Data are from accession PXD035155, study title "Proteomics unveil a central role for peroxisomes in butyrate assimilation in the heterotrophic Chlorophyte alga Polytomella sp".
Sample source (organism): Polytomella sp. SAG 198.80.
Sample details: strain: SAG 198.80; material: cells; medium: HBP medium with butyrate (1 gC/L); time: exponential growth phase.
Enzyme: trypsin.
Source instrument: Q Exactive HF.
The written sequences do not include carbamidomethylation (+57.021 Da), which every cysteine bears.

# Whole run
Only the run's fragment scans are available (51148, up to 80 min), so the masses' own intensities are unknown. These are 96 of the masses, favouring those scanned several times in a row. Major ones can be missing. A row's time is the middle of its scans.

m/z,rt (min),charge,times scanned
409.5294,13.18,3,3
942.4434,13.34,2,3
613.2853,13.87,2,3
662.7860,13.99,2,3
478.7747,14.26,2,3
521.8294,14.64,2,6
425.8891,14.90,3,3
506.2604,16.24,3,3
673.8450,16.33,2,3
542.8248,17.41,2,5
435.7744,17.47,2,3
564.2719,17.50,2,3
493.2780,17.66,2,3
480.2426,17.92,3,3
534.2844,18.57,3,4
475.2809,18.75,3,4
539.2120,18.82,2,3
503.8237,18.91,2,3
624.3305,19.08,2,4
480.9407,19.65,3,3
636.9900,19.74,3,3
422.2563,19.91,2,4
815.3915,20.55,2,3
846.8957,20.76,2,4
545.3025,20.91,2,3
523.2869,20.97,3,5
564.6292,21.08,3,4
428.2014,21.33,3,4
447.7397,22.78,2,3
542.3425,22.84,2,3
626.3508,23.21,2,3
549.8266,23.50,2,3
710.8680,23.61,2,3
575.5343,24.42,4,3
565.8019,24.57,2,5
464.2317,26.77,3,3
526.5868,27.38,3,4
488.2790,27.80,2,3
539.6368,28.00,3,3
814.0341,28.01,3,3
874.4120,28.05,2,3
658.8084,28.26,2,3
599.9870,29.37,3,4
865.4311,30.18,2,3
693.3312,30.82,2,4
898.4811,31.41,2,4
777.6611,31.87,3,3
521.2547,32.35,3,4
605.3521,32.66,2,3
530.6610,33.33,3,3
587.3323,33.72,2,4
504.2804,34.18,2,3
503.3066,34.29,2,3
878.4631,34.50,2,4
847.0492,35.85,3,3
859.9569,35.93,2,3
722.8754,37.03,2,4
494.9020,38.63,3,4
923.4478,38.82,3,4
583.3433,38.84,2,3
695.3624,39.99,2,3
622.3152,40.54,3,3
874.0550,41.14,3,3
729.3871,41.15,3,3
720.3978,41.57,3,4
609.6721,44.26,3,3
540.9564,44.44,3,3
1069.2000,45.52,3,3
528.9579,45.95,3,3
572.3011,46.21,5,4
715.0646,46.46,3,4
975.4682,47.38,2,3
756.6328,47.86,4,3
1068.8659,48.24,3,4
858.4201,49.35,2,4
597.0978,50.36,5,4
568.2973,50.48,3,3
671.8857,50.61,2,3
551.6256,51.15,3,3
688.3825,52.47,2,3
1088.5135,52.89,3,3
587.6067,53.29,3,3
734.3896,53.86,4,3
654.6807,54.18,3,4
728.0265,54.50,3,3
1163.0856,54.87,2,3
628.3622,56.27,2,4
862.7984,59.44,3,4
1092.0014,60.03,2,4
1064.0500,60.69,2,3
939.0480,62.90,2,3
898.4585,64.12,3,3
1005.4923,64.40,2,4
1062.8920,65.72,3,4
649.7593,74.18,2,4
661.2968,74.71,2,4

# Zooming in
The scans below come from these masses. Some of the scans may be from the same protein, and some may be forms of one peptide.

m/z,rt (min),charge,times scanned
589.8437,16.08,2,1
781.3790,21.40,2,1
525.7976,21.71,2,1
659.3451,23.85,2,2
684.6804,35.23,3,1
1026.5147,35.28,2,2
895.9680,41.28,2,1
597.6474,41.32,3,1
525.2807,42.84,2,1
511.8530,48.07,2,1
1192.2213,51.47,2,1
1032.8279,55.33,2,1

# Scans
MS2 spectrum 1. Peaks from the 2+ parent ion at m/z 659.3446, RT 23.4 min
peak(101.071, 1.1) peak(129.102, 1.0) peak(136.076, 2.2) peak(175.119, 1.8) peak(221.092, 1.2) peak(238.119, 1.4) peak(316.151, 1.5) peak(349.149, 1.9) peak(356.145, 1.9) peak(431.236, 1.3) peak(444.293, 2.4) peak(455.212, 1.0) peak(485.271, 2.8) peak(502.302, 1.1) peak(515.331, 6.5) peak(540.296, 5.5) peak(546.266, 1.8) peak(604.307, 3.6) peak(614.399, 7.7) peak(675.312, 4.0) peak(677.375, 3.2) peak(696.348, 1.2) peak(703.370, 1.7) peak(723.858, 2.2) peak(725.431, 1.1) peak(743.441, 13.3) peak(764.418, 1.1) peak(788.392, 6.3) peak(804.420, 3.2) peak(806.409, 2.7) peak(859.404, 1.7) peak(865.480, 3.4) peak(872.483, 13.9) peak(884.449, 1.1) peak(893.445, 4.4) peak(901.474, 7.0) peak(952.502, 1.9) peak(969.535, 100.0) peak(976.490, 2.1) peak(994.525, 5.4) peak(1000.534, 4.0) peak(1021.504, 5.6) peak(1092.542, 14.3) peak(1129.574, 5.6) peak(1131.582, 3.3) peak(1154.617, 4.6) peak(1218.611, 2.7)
Peptide matches:
1) SVEVLLEDQQR selected as M+2 (prob. 90%)
Protein: Prefoldin subunit 4 (PPAR00522_LOCUS14444, A0A7S0V407, Polytomella parva)
Peak assignments:
y7	901.474
y6	788.392
y9	1129.574
y5	675.312
y8	1000.534
y1	175.119
y4	546.266
b3	316.151
y3	431.236
y7-NH3	884.449
immonium Q	101.071

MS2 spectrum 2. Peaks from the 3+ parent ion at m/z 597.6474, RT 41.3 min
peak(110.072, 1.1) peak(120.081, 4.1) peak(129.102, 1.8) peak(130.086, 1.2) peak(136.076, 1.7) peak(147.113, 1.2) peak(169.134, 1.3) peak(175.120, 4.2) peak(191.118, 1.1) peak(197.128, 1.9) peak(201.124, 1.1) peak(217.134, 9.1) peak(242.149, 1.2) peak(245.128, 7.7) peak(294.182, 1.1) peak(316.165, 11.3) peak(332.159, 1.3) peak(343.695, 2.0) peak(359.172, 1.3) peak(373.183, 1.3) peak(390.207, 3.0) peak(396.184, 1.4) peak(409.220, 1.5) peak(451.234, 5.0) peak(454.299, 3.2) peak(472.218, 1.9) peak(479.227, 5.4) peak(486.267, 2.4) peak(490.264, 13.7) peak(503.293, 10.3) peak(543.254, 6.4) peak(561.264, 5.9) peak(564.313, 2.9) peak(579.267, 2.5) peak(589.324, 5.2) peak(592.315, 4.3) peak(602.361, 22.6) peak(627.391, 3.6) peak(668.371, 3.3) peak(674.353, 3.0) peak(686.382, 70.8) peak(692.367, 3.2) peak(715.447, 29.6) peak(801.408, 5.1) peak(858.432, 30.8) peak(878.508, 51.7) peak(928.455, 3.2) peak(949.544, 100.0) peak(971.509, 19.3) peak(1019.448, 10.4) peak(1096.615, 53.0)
Peptide matches:
1) TTFASAIQIGDPVSIDR (prob. 99%)
Protein: threonine synthase (PPAR00522_LOCUS4653, A0A7S0UUJ2, Polytomella parva)
Peak assignments:
y6	686.382
y8	858.432
y9	971.509
y4	490.264
b6-H2O	561.264
y5	589.324
y7	801.408
y1	175.120
immonium F	120.081
y6-H2O	668.371
b7	692.367
b7-H2O	674.353
b6	579.267
y9 2+	486.267
y6 2+	343.695
b3-H2O	332.159

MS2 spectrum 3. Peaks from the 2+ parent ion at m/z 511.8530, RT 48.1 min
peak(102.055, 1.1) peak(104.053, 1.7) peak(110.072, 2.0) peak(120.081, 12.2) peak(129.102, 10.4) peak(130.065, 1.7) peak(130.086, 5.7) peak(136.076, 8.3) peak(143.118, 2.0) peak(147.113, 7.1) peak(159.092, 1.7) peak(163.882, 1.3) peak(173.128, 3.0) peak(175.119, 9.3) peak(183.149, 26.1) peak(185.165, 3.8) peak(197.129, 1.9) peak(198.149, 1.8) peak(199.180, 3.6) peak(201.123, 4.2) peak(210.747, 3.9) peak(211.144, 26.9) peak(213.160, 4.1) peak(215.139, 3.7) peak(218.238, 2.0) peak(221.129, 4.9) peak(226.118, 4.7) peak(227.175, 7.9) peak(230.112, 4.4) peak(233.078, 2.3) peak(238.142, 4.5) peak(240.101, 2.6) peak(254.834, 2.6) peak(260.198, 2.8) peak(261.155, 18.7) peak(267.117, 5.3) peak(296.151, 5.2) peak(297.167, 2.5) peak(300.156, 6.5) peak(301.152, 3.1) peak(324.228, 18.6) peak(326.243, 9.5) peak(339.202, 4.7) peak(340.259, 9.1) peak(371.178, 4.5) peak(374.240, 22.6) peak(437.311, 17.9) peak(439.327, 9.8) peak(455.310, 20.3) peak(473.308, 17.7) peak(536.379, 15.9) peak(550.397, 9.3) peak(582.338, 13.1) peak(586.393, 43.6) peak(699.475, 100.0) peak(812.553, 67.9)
Peptide matches:
1) LPLLLVLNK (prob. 99%)
Protein: GPN-loop GTPase (PPAR00522_LOCUS7058, A0A7S0UST4, Polytomella parva)
Peak assignments:
y6	699.475
y7	812.553
y5	586.393
b2	211.144
a2	183.149
y3	374.240
y8 2+	455.310
y2	261.155
b3	324.228
b4	437.311
y4	473.308
PLLLV internal	536.379
y1-H2O	129.102
LLLV internal	439.327
LLV internal	326.243
b5	550.397
LLL internal	340.259
LL internal	227.175
y1	147.113
y1-NH3	130.086
LV internal	213.160
LV-CO internal	185.165
LL-CO internal	199.180

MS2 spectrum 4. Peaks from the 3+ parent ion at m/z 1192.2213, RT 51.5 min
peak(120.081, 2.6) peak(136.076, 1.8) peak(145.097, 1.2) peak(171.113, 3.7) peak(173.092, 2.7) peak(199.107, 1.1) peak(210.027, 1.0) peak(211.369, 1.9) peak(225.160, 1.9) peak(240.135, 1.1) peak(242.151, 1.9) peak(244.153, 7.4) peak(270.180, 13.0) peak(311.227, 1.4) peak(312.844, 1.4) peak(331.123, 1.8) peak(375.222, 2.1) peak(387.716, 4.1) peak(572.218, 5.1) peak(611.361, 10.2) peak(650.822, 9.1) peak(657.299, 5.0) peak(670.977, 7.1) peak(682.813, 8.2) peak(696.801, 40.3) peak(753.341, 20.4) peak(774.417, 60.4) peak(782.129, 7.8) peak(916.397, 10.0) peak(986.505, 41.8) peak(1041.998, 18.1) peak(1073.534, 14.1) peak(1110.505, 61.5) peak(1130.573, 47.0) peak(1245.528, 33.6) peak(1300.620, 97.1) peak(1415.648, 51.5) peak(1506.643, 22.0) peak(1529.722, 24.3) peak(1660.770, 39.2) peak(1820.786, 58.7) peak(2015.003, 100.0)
Peptide matches: no confident match

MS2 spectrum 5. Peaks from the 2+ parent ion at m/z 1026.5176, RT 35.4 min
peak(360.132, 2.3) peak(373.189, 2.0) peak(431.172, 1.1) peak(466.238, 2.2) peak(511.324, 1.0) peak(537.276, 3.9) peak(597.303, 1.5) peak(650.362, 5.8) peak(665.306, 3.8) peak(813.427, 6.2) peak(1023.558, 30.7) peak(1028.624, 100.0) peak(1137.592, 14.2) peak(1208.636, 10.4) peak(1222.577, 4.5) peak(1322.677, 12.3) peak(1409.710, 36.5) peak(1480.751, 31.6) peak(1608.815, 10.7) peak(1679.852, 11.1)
Peptide matches:
1) LVCAQASNANPLYLAYQR (prob. 99%)
Protein: threonine synthase (PPAR00522_LOCUS4653, A0A7S0UUJ2, Polytomella parva)
Peak assignments:
y12	1409.710
y13	1480.751
y8	1023.558
y9	1137.592
y11	1322.677
y15	1679.852
y14	1608.815
y10	1208.636
y6	813.427
y5	650.362
b12-NH3	1222.577
y4	537.276
CAQ internal	360.132
y3	466.238
b3	373.189
CAQA internal	431.172

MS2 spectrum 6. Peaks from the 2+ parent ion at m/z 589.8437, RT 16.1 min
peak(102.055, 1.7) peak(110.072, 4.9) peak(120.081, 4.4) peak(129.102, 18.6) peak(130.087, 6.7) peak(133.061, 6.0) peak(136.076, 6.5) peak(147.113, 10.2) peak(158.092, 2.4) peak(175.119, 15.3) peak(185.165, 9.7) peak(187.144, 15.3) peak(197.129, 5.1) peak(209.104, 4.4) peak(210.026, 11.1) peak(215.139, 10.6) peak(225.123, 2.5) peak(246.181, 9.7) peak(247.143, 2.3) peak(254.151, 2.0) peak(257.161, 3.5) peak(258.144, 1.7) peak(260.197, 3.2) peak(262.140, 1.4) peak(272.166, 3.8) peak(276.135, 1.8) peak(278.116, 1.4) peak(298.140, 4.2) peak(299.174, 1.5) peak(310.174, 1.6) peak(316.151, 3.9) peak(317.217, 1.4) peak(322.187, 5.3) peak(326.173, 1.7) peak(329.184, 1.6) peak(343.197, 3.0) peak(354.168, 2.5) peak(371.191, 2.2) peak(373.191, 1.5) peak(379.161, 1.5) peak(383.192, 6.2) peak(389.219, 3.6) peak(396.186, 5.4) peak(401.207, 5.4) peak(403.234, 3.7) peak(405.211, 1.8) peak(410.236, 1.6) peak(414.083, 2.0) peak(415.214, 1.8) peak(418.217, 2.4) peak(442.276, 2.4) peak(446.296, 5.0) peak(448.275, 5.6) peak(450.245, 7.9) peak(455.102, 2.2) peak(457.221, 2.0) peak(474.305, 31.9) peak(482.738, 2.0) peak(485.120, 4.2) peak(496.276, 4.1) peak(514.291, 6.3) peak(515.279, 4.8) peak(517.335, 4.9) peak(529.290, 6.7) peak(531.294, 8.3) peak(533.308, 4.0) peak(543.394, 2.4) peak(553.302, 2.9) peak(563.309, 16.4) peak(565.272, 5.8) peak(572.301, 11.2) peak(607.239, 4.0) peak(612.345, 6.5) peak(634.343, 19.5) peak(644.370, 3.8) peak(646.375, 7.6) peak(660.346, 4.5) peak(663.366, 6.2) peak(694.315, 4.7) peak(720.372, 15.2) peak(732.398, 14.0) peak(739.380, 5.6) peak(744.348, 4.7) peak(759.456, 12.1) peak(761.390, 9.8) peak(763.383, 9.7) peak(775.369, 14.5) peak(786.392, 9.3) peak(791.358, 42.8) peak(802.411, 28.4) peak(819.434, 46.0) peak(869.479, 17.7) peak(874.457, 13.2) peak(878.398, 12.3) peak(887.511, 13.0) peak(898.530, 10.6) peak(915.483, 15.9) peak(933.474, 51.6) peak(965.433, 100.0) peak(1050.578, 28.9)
Peptide matches:
1) KYQLEASIVK (prob. 99%)
Protein: Prefoldin subunit 4 (PPAR00522_LOCUS14444, A0A7S0V407, Polytomella parva)
Peak assignments:
y9	1050.578
b7-H2O	802.411
y1-H2O	129.102
b8-H2O	915.483
y8	887.511
y7	759.456
y1	147.113
y2	246.181
y6	646.375
y1-NH3	130.087
immonium Y	136.076
y4	446.296
y5	517.335
b4	533.308
immonium E	102.055
Likely co-fragmented peptide: TLSSPEDQFR (2+, m/z 590.29): y1 175.119, b2 215.139, y2 322.187, y3 450.245, y4 565.272, y5 694.315, y7 878.398, y8 965.433

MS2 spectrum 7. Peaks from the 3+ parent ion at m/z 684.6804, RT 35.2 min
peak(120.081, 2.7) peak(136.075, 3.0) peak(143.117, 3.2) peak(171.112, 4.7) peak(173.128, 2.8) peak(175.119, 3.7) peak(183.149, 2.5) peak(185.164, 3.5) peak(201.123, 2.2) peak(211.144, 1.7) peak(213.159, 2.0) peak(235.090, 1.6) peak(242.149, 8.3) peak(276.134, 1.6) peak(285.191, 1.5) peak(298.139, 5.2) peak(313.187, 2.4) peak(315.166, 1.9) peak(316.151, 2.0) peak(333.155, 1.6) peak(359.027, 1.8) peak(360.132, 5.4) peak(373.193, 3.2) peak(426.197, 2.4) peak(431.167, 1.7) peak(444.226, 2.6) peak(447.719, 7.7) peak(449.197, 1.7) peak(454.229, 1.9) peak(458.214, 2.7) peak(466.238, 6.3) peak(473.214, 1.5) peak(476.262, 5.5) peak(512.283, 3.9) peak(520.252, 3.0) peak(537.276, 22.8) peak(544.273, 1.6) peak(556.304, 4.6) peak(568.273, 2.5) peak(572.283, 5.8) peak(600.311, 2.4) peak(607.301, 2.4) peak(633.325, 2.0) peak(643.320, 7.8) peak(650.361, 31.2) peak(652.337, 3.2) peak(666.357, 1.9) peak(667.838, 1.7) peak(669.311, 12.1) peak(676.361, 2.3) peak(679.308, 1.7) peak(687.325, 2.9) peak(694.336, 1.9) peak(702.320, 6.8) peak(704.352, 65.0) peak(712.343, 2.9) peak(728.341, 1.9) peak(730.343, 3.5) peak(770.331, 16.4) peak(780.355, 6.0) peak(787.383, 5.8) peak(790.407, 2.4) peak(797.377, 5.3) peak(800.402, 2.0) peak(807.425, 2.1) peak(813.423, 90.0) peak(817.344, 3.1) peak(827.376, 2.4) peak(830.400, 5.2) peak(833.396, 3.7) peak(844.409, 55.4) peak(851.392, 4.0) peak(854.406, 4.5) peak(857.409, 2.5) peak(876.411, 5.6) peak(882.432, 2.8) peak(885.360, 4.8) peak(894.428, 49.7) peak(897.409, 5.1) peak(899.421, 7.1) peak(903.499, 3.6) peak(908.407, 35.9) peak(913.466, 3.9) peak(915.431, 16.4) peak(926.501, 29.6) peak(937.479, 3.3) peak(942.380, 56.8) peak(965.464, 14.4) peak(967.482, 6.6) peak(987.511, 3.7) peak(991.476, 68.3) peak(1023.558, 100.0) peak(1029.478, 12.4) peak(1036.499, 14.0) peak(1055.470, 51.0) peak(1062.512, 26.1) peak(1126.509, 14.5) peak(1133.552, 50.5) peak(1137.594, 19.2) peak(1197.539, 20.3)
Same neutral mass as scan 5, in a different charge state and at about the same time. Recurring here: that scan's b3, y3, y4, y5, y6, y8 and y9.
Peptide matches:
1) LVCAQASNANPLYLAYQR (prob. 99%)
Protein: threonine synthase (PPAR00522_LOCUS4653, A0A7S0UUJ2, Polytomella parva)
Peak assignments:
y8	1023.558
y6	813.423
y5	650.361
y7	926.501
y4	537.276
y9	1137.594
b9	915.431
b10	1029.478
b6	643.320
y3	466.238
b5	572.283
CAQ internal	360.132
y8 2+	512.283
y1	175.119
a2	185.164
b3	373.193
immonium Y	136.075
y4-NH3	520.252
b7-H2O	712.343
b4	444.226
b8-NH3	827.376
b2	213.159
CAQA internal	431.167
Likely co-fragmented peptide: AVAAFGM(+15.99)PMGPFR (2+, m/z 684.33): b2 171.112, b3 242.149, b4 313.187, y4 476.262, y5 607.301, y6 704.352, y7 851.392, y8 908.407, y9 1055.470, y10 1126.509

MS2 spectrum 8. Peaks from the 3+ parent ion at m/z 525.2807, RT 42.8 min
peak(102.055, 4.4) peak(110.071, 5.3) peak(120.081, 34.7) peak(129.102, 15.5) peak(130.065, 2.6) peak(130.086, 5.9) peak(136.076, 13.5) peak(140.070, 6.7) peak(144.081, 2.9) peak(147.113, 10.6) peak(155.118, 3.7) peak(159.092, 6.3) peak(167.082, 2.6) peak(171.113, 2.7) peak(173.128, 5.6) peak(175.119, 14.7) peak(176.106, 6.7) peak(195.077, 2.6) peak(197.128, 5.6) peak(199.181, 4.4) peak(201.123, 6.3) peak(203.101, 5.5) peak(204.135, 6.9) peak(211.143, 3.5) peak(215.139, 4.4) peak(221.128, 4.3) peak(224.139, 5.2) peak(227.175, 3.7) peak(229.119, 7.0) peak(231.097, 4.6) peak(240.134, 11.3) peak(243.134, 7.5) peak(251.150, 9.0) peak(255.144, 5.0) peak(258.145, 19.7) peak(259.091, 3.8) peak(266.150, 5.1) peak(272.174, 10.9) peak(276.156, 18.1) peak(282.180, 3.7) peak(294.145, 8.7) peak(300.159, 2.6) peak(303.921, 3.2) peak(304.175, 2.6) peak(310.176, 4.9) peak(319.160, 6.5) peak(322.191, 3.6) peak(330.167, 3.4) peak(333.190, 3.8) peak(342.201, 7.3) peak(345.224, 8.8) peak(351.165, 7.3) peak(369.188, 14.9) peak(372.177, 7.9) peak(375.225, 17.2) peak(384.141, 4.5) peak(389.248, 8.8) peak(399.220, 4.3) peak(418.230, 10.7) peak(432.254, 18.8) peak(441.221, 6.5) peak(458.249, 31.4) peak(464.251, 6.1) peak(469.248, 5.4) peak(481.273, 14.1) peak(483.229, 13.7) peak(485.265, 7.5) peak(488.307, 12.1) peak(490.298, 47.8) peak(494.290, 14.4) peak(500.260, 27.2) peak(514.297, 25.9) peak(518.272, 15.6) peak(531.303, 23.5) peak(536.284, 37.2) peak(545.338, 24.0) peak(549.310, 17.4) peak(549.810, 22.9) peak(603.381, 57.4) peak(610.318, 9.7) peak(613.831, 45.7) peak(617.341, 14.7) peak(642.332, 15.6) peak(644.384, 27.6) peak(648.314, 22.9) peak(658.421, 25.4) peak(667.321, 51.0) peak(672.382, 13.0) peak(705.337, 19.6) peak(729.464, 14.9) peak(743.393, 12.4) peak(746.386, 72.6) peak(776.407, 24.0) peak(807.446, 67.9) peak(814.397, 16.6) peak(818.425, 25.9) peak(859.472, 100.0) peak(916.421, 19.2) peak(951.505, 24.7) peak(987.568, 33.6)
Peptide matches:
1) ETVEQKLEELVEK (prob. 99%)
Protein: Prefoldin subunit 4 (PPAR00522_LOCUS14444, A0A7S0V407, Polytomella parva)
Peak assignments:
y7	859.472
y6	746.386
y10-H2O 2+	613.831
y8	987.568
y9-NH3 2+	549.810
y2-H2O	258.145
y2	276.156
y9-H2O 2+	549.310
y3	375.225
y1-H2O	129.102
y5	617.341
y8 2+	494.290
y11 2+	672.382
y4	488.307
y1	147.113
LEE internal	372.177
ELV internal	342.201
y1-NH3	130.086
a2	203.101
b2	231.097
a1	102.055
b3	330.167

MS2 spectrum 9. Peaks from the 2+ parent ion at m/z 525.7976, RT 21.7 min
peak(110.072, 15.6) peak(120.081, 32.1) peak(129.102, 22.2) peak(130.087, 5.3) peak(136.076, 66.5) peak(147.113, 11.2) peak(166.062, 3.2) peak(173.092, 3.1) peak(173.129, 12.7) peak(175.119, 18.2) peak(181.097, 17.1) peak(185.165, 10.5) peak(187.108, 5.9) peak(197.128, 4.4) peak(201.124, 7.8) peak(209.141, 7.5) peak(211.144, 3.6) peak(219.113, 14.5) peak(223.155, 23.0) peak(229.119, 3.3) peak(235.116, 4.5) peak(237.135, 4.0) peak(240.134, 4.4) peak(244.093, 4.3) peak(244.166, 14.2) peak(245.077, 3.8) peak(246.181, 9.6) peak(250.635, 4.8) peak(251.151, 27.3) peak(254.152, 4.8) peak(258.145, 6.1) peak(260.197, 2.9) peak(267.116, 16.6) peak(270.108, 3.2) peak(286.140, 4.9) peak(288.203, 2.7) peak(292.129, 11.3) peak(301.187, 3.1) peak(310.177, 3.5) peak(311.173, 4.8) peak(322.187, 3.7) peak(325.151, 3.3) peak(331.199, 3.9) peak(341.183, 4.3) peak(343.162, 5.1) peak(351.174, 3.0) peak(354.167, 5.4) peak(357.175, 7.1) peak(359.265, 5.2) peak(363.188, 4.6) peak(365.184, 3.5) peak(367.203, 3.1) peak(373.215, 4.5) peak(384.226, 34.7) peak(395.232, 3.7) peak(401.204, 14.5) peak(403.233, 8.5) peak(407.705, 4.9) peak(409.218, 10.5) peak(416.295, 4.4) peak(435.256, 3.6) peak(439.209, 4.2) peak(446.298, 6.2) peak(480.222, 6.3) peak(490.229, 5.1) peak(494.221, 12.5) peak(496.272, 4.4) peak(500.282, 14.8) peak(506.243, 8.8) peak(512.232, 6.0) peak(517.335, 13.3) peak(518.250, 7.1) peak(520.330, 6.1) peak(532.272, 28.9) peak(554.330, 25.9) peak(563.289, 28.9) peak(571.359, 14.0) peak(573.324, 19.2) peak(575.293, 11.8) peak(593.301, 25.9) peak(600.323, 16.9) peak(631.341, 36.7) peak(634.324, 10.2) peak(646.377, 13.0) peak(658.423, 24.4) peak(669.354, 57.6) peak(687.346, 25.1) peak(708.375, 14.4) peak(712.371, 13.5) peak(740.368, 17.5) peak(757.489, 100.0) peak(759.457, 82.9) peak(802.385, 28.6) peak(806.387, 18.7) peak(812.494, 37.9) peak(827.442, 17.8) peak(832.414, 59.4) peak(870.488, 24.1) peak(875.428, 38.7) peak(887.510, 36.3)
Against scan 6, this peptide measures about 128.09 Da lighter. The peaks in common include scan 6's y1, y2, y4, y5, y6 and y7.
Peptide matches:
1) YQLEASIVK (prob. 99%)
Protein: Prefoldin subunit 4 (PPAR00522_LOCUS14444, A0A7S0V407, Polytomella parva)
Peak assignments:
y7	759.457
immonium Y	136.076
y8-NH3	870.488
y1-H2O	129.102
y5	517.335
y6	646.377
b2	292.129
y1	147.113
y2	246.181
y4	446.298
y1-NH3	130.087
y3	359.265
y8-H2O 2+	435.256

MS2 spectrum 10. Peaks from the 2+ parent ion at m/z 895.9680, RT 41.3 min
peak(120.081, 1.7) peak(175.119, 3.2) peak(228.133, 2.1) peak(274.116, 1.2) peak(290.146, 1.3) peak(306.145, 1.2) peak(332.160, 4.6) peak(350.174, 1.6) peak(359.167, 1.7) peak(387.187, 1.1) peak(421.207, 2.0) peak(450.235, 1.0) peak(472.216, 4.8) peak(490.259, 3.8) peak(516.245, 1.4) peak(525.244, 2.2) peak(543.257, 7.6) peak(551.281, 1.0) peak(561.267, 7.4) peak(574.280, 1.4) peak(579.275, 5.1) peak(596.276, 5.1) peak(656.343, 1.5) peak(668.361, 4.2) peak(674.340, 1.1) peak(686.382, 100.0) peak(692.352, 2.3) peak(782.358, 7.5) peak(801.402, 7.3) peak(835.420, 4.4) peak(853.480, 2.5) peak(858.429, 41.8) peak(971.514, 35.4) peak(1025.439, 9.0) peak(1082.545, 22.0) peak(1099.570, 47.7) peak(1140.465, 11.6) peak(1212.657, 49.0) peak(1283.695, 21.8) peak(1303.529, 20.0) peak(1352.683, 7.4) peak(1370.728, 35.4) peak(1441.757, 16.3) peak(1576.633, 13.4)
Same neutral mass as scan 2, in a different charge state and at about the same time. Shared peaks include scan 2's b6, b7, y1, y4, y6, y7, y8 and y9.
Peptide matches:
1) TTFASAIQIGDPVSIDR (prob. 99%)
Protein: threonine synthase (PPAR00522_LOCUS4653, A0A7S0UUJ2, Polytomella parva)
Peak assignments:
y6	686.382
y11	1212.657
y10	1099.570
y8	858.429
y9	971.514
y13	1370.728
y10-NH3	1082.545
y12	1283.695
y14	1441.757
b6-H2O	561.267
y7	801.402
b6	579.275
b3-H2O	332.160
y6-H2O	668.361
y4	490.259
y1	175.119
b7	692.352
b4	421.207
immonium F	120.081
b3	350.174
y2	290.146
FAS internal	306.145
b7-H2O	674.340
a6	551.281

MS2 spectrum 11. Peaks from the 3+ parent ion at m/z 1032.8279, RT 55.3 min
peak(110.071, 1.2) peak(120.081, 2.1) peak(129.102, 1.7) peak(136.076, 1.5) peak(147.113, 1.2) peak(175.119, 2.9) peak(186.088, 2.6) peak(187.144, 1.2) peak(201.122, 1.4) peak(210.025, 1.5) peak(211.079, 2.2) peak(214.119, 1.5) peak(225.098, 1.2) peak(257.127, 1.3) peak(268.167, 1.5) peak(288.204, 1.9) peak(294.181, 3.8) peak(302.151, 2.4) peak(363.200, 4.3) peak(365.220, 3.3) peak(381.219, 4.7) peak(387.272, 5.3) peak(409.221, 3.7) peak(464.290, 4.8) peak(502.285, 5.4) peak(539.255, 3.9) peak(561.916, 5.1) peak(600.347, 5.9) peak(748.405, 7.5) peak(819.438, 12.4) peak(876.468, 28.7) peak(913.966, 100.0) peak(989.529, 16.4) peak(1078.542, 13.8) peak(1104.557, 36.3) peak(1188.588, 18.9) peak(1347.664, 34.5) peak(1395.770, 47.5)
Peptide matches:
1) TLANM(+15.99)TCQFANPPVSVNEDLGSVMDVIR selected as M+2 (prob. 80%)
2) anything else (prob. 20%)
Protein: threonine synthase (PPAR00522_LOCUS4653, A0A7S0UUJ2, Polytomella parva), if the peptide is right
Peak assignments:
y17 2+	913.966
y10	1104.557
y12	1347.664
y8	876.468
y9	989.529
y7	819.438
y3	387.272
PPV internal	294.181
y1	175.119
AN internal	186.088
immonium F	120.081
y2	288.204
VN internal	214.119
b3-H2O	268.167
a2	187.144

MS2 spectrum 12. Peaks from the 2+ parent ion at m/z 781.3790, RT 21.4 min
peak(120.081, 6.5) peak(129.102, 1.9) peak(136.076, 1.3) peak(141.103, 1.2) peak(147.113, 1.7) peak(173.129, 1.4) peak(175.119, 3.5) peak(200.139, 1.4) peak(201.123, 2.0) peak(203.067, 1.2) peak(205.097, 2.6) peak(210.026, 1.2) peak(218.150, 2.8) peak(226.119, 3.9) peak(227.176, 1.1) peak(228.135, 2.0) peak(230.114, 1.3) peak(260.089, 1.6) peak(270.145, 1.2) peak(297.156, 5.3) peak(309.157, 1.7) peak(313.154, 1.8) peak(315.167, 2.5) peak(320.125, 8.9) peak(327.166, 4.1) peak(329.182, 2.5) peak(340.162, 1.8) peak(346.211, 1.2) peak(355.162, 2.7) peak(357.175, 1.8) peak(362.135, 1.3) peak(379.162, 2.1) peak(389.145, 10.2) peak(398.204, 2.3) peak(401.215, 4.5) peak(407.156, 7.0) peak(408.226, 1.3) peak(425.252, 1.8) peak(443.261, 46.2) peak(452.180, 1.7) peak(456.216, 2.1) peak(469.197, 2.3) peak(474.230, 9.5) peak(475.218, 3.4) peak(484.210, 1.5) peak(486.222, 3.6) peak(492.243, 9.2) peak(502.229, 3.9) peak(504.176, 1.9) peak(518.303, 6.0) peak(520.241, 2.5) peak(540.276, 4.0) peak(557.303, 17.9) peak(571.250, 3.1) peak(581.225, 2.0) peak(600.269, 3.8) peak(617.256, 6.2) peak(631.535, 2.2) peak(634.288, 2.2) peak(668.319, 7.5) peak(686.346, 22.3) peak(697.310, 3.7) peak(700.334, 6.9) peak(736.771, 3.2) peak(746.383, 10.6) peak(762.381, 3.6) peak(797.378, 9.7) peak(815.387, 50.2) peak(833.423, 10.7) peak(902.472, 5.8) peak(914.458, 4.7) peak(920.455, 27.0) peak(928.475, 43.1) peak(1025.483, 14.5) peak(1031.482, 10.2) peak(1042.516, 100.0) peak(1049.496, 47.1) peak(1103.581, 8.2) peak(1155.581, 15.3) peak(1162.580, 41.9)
Peptide matches:
1) FGDSINLEENPQAK (prob. 99%)
Protein: Prefoldin subunit 4 (PPAR00522_LOCUS14444, A0A7S0V407, Polytomella parva)
Peak assignments:
y9	1042.516
y7	815.387
y4	443.261
y8	928.475
y6	686.346
y5	557.303
y9-NH3	1025.483
b4-H2O	389.145
y7-H2O	797.378
a5	492.243
b3	320.125
b4	407.156
immonium F	120.081
b6-NH3	617.256
PQA internal	297.156
y5-NH3	540.276
b5-H2O	502.229
PQ internal	226.119
NLEE internal	486.222
y2	218.150
b2	205.097
y3-NH3	329.182
b5	520.241
SIN internal	315.167
b6	634.288
a4	379.162
IN internal	228.135
y2-NH3	201.123
y1-H2O	129.102
y4-H2O	425.252
NPQ internal	340.162
NLE internal	357.175
y1	147.113
GDS internal	260.089
y2-H2O	200.139
y3	346.211
DS internal	203.067

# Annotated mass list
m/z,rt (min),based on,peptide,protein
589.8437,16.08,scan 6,KYQLEASIVK,Prefoldin subunit 4 (A0A7S0V407)
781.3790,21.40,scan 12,FGDSINLEENPQAK,Prefoldin subunit 4 (A0A7S0V407)
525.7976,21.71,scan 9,YQLEASIVK,Prefoldin subunit 4 (A0A7S0V407)
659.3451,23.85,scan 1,SVEVLLEDQQR selected as M+2,Prefoldin subunit 4 (A0A7S0V407)
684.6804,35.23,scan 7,LVCAQASNANPLYLAYQR,threonine synthase (A0A7S0UUJ2)
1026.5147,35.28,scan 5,LVCAQASNANPLYLAYQR,threonine synthase (A0A7S0UUJ2)
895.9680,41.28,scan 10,TTFASAIQIGDPVSIDR,threonine synthase (A0A7S0UUJ2)
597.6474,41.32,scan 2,TTFASAIQIGDPVSIDR,threonine synthase (A0A7S0UUJ2)
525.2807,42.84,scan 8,ETVEQKLEELVEK,Prefoldin subunit 4 (A0A7S0V407)
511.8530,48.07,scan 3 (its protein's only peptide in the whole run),LPLLLVLNK,GPN-loop GTPase (A0A7S0UST4) (rests on one peptide)
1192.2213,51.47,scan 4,unknown,-
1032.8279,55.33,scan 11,TLANM(+15.99)TCQFANPPVSVNEDLGSVMDVIR selected as M+2 (uncertain),"threonine synthase (A0A7S0UUJ2), if the peptide is right"

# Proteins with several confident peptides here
- Scans 1, 6, 8, 9 and 12: 5 peptides of Prefoldin subunit 4 (PPAR00522_LOCUS14444, A0A7S0V407, Polytomella parva). These scans cover residues 7-17, 28-37, 74-86 and 116-129 of its 129 residues.
- Scans 2, 5, 7 and 10: 2 peptides of threonine synthase (PPAR00522_LOCUS4653, A0A7S0UUJ2, Polytomella parva). These scans cover residues 71-88 and 107-123 of its 238 residues. Scan 11 may belong here too.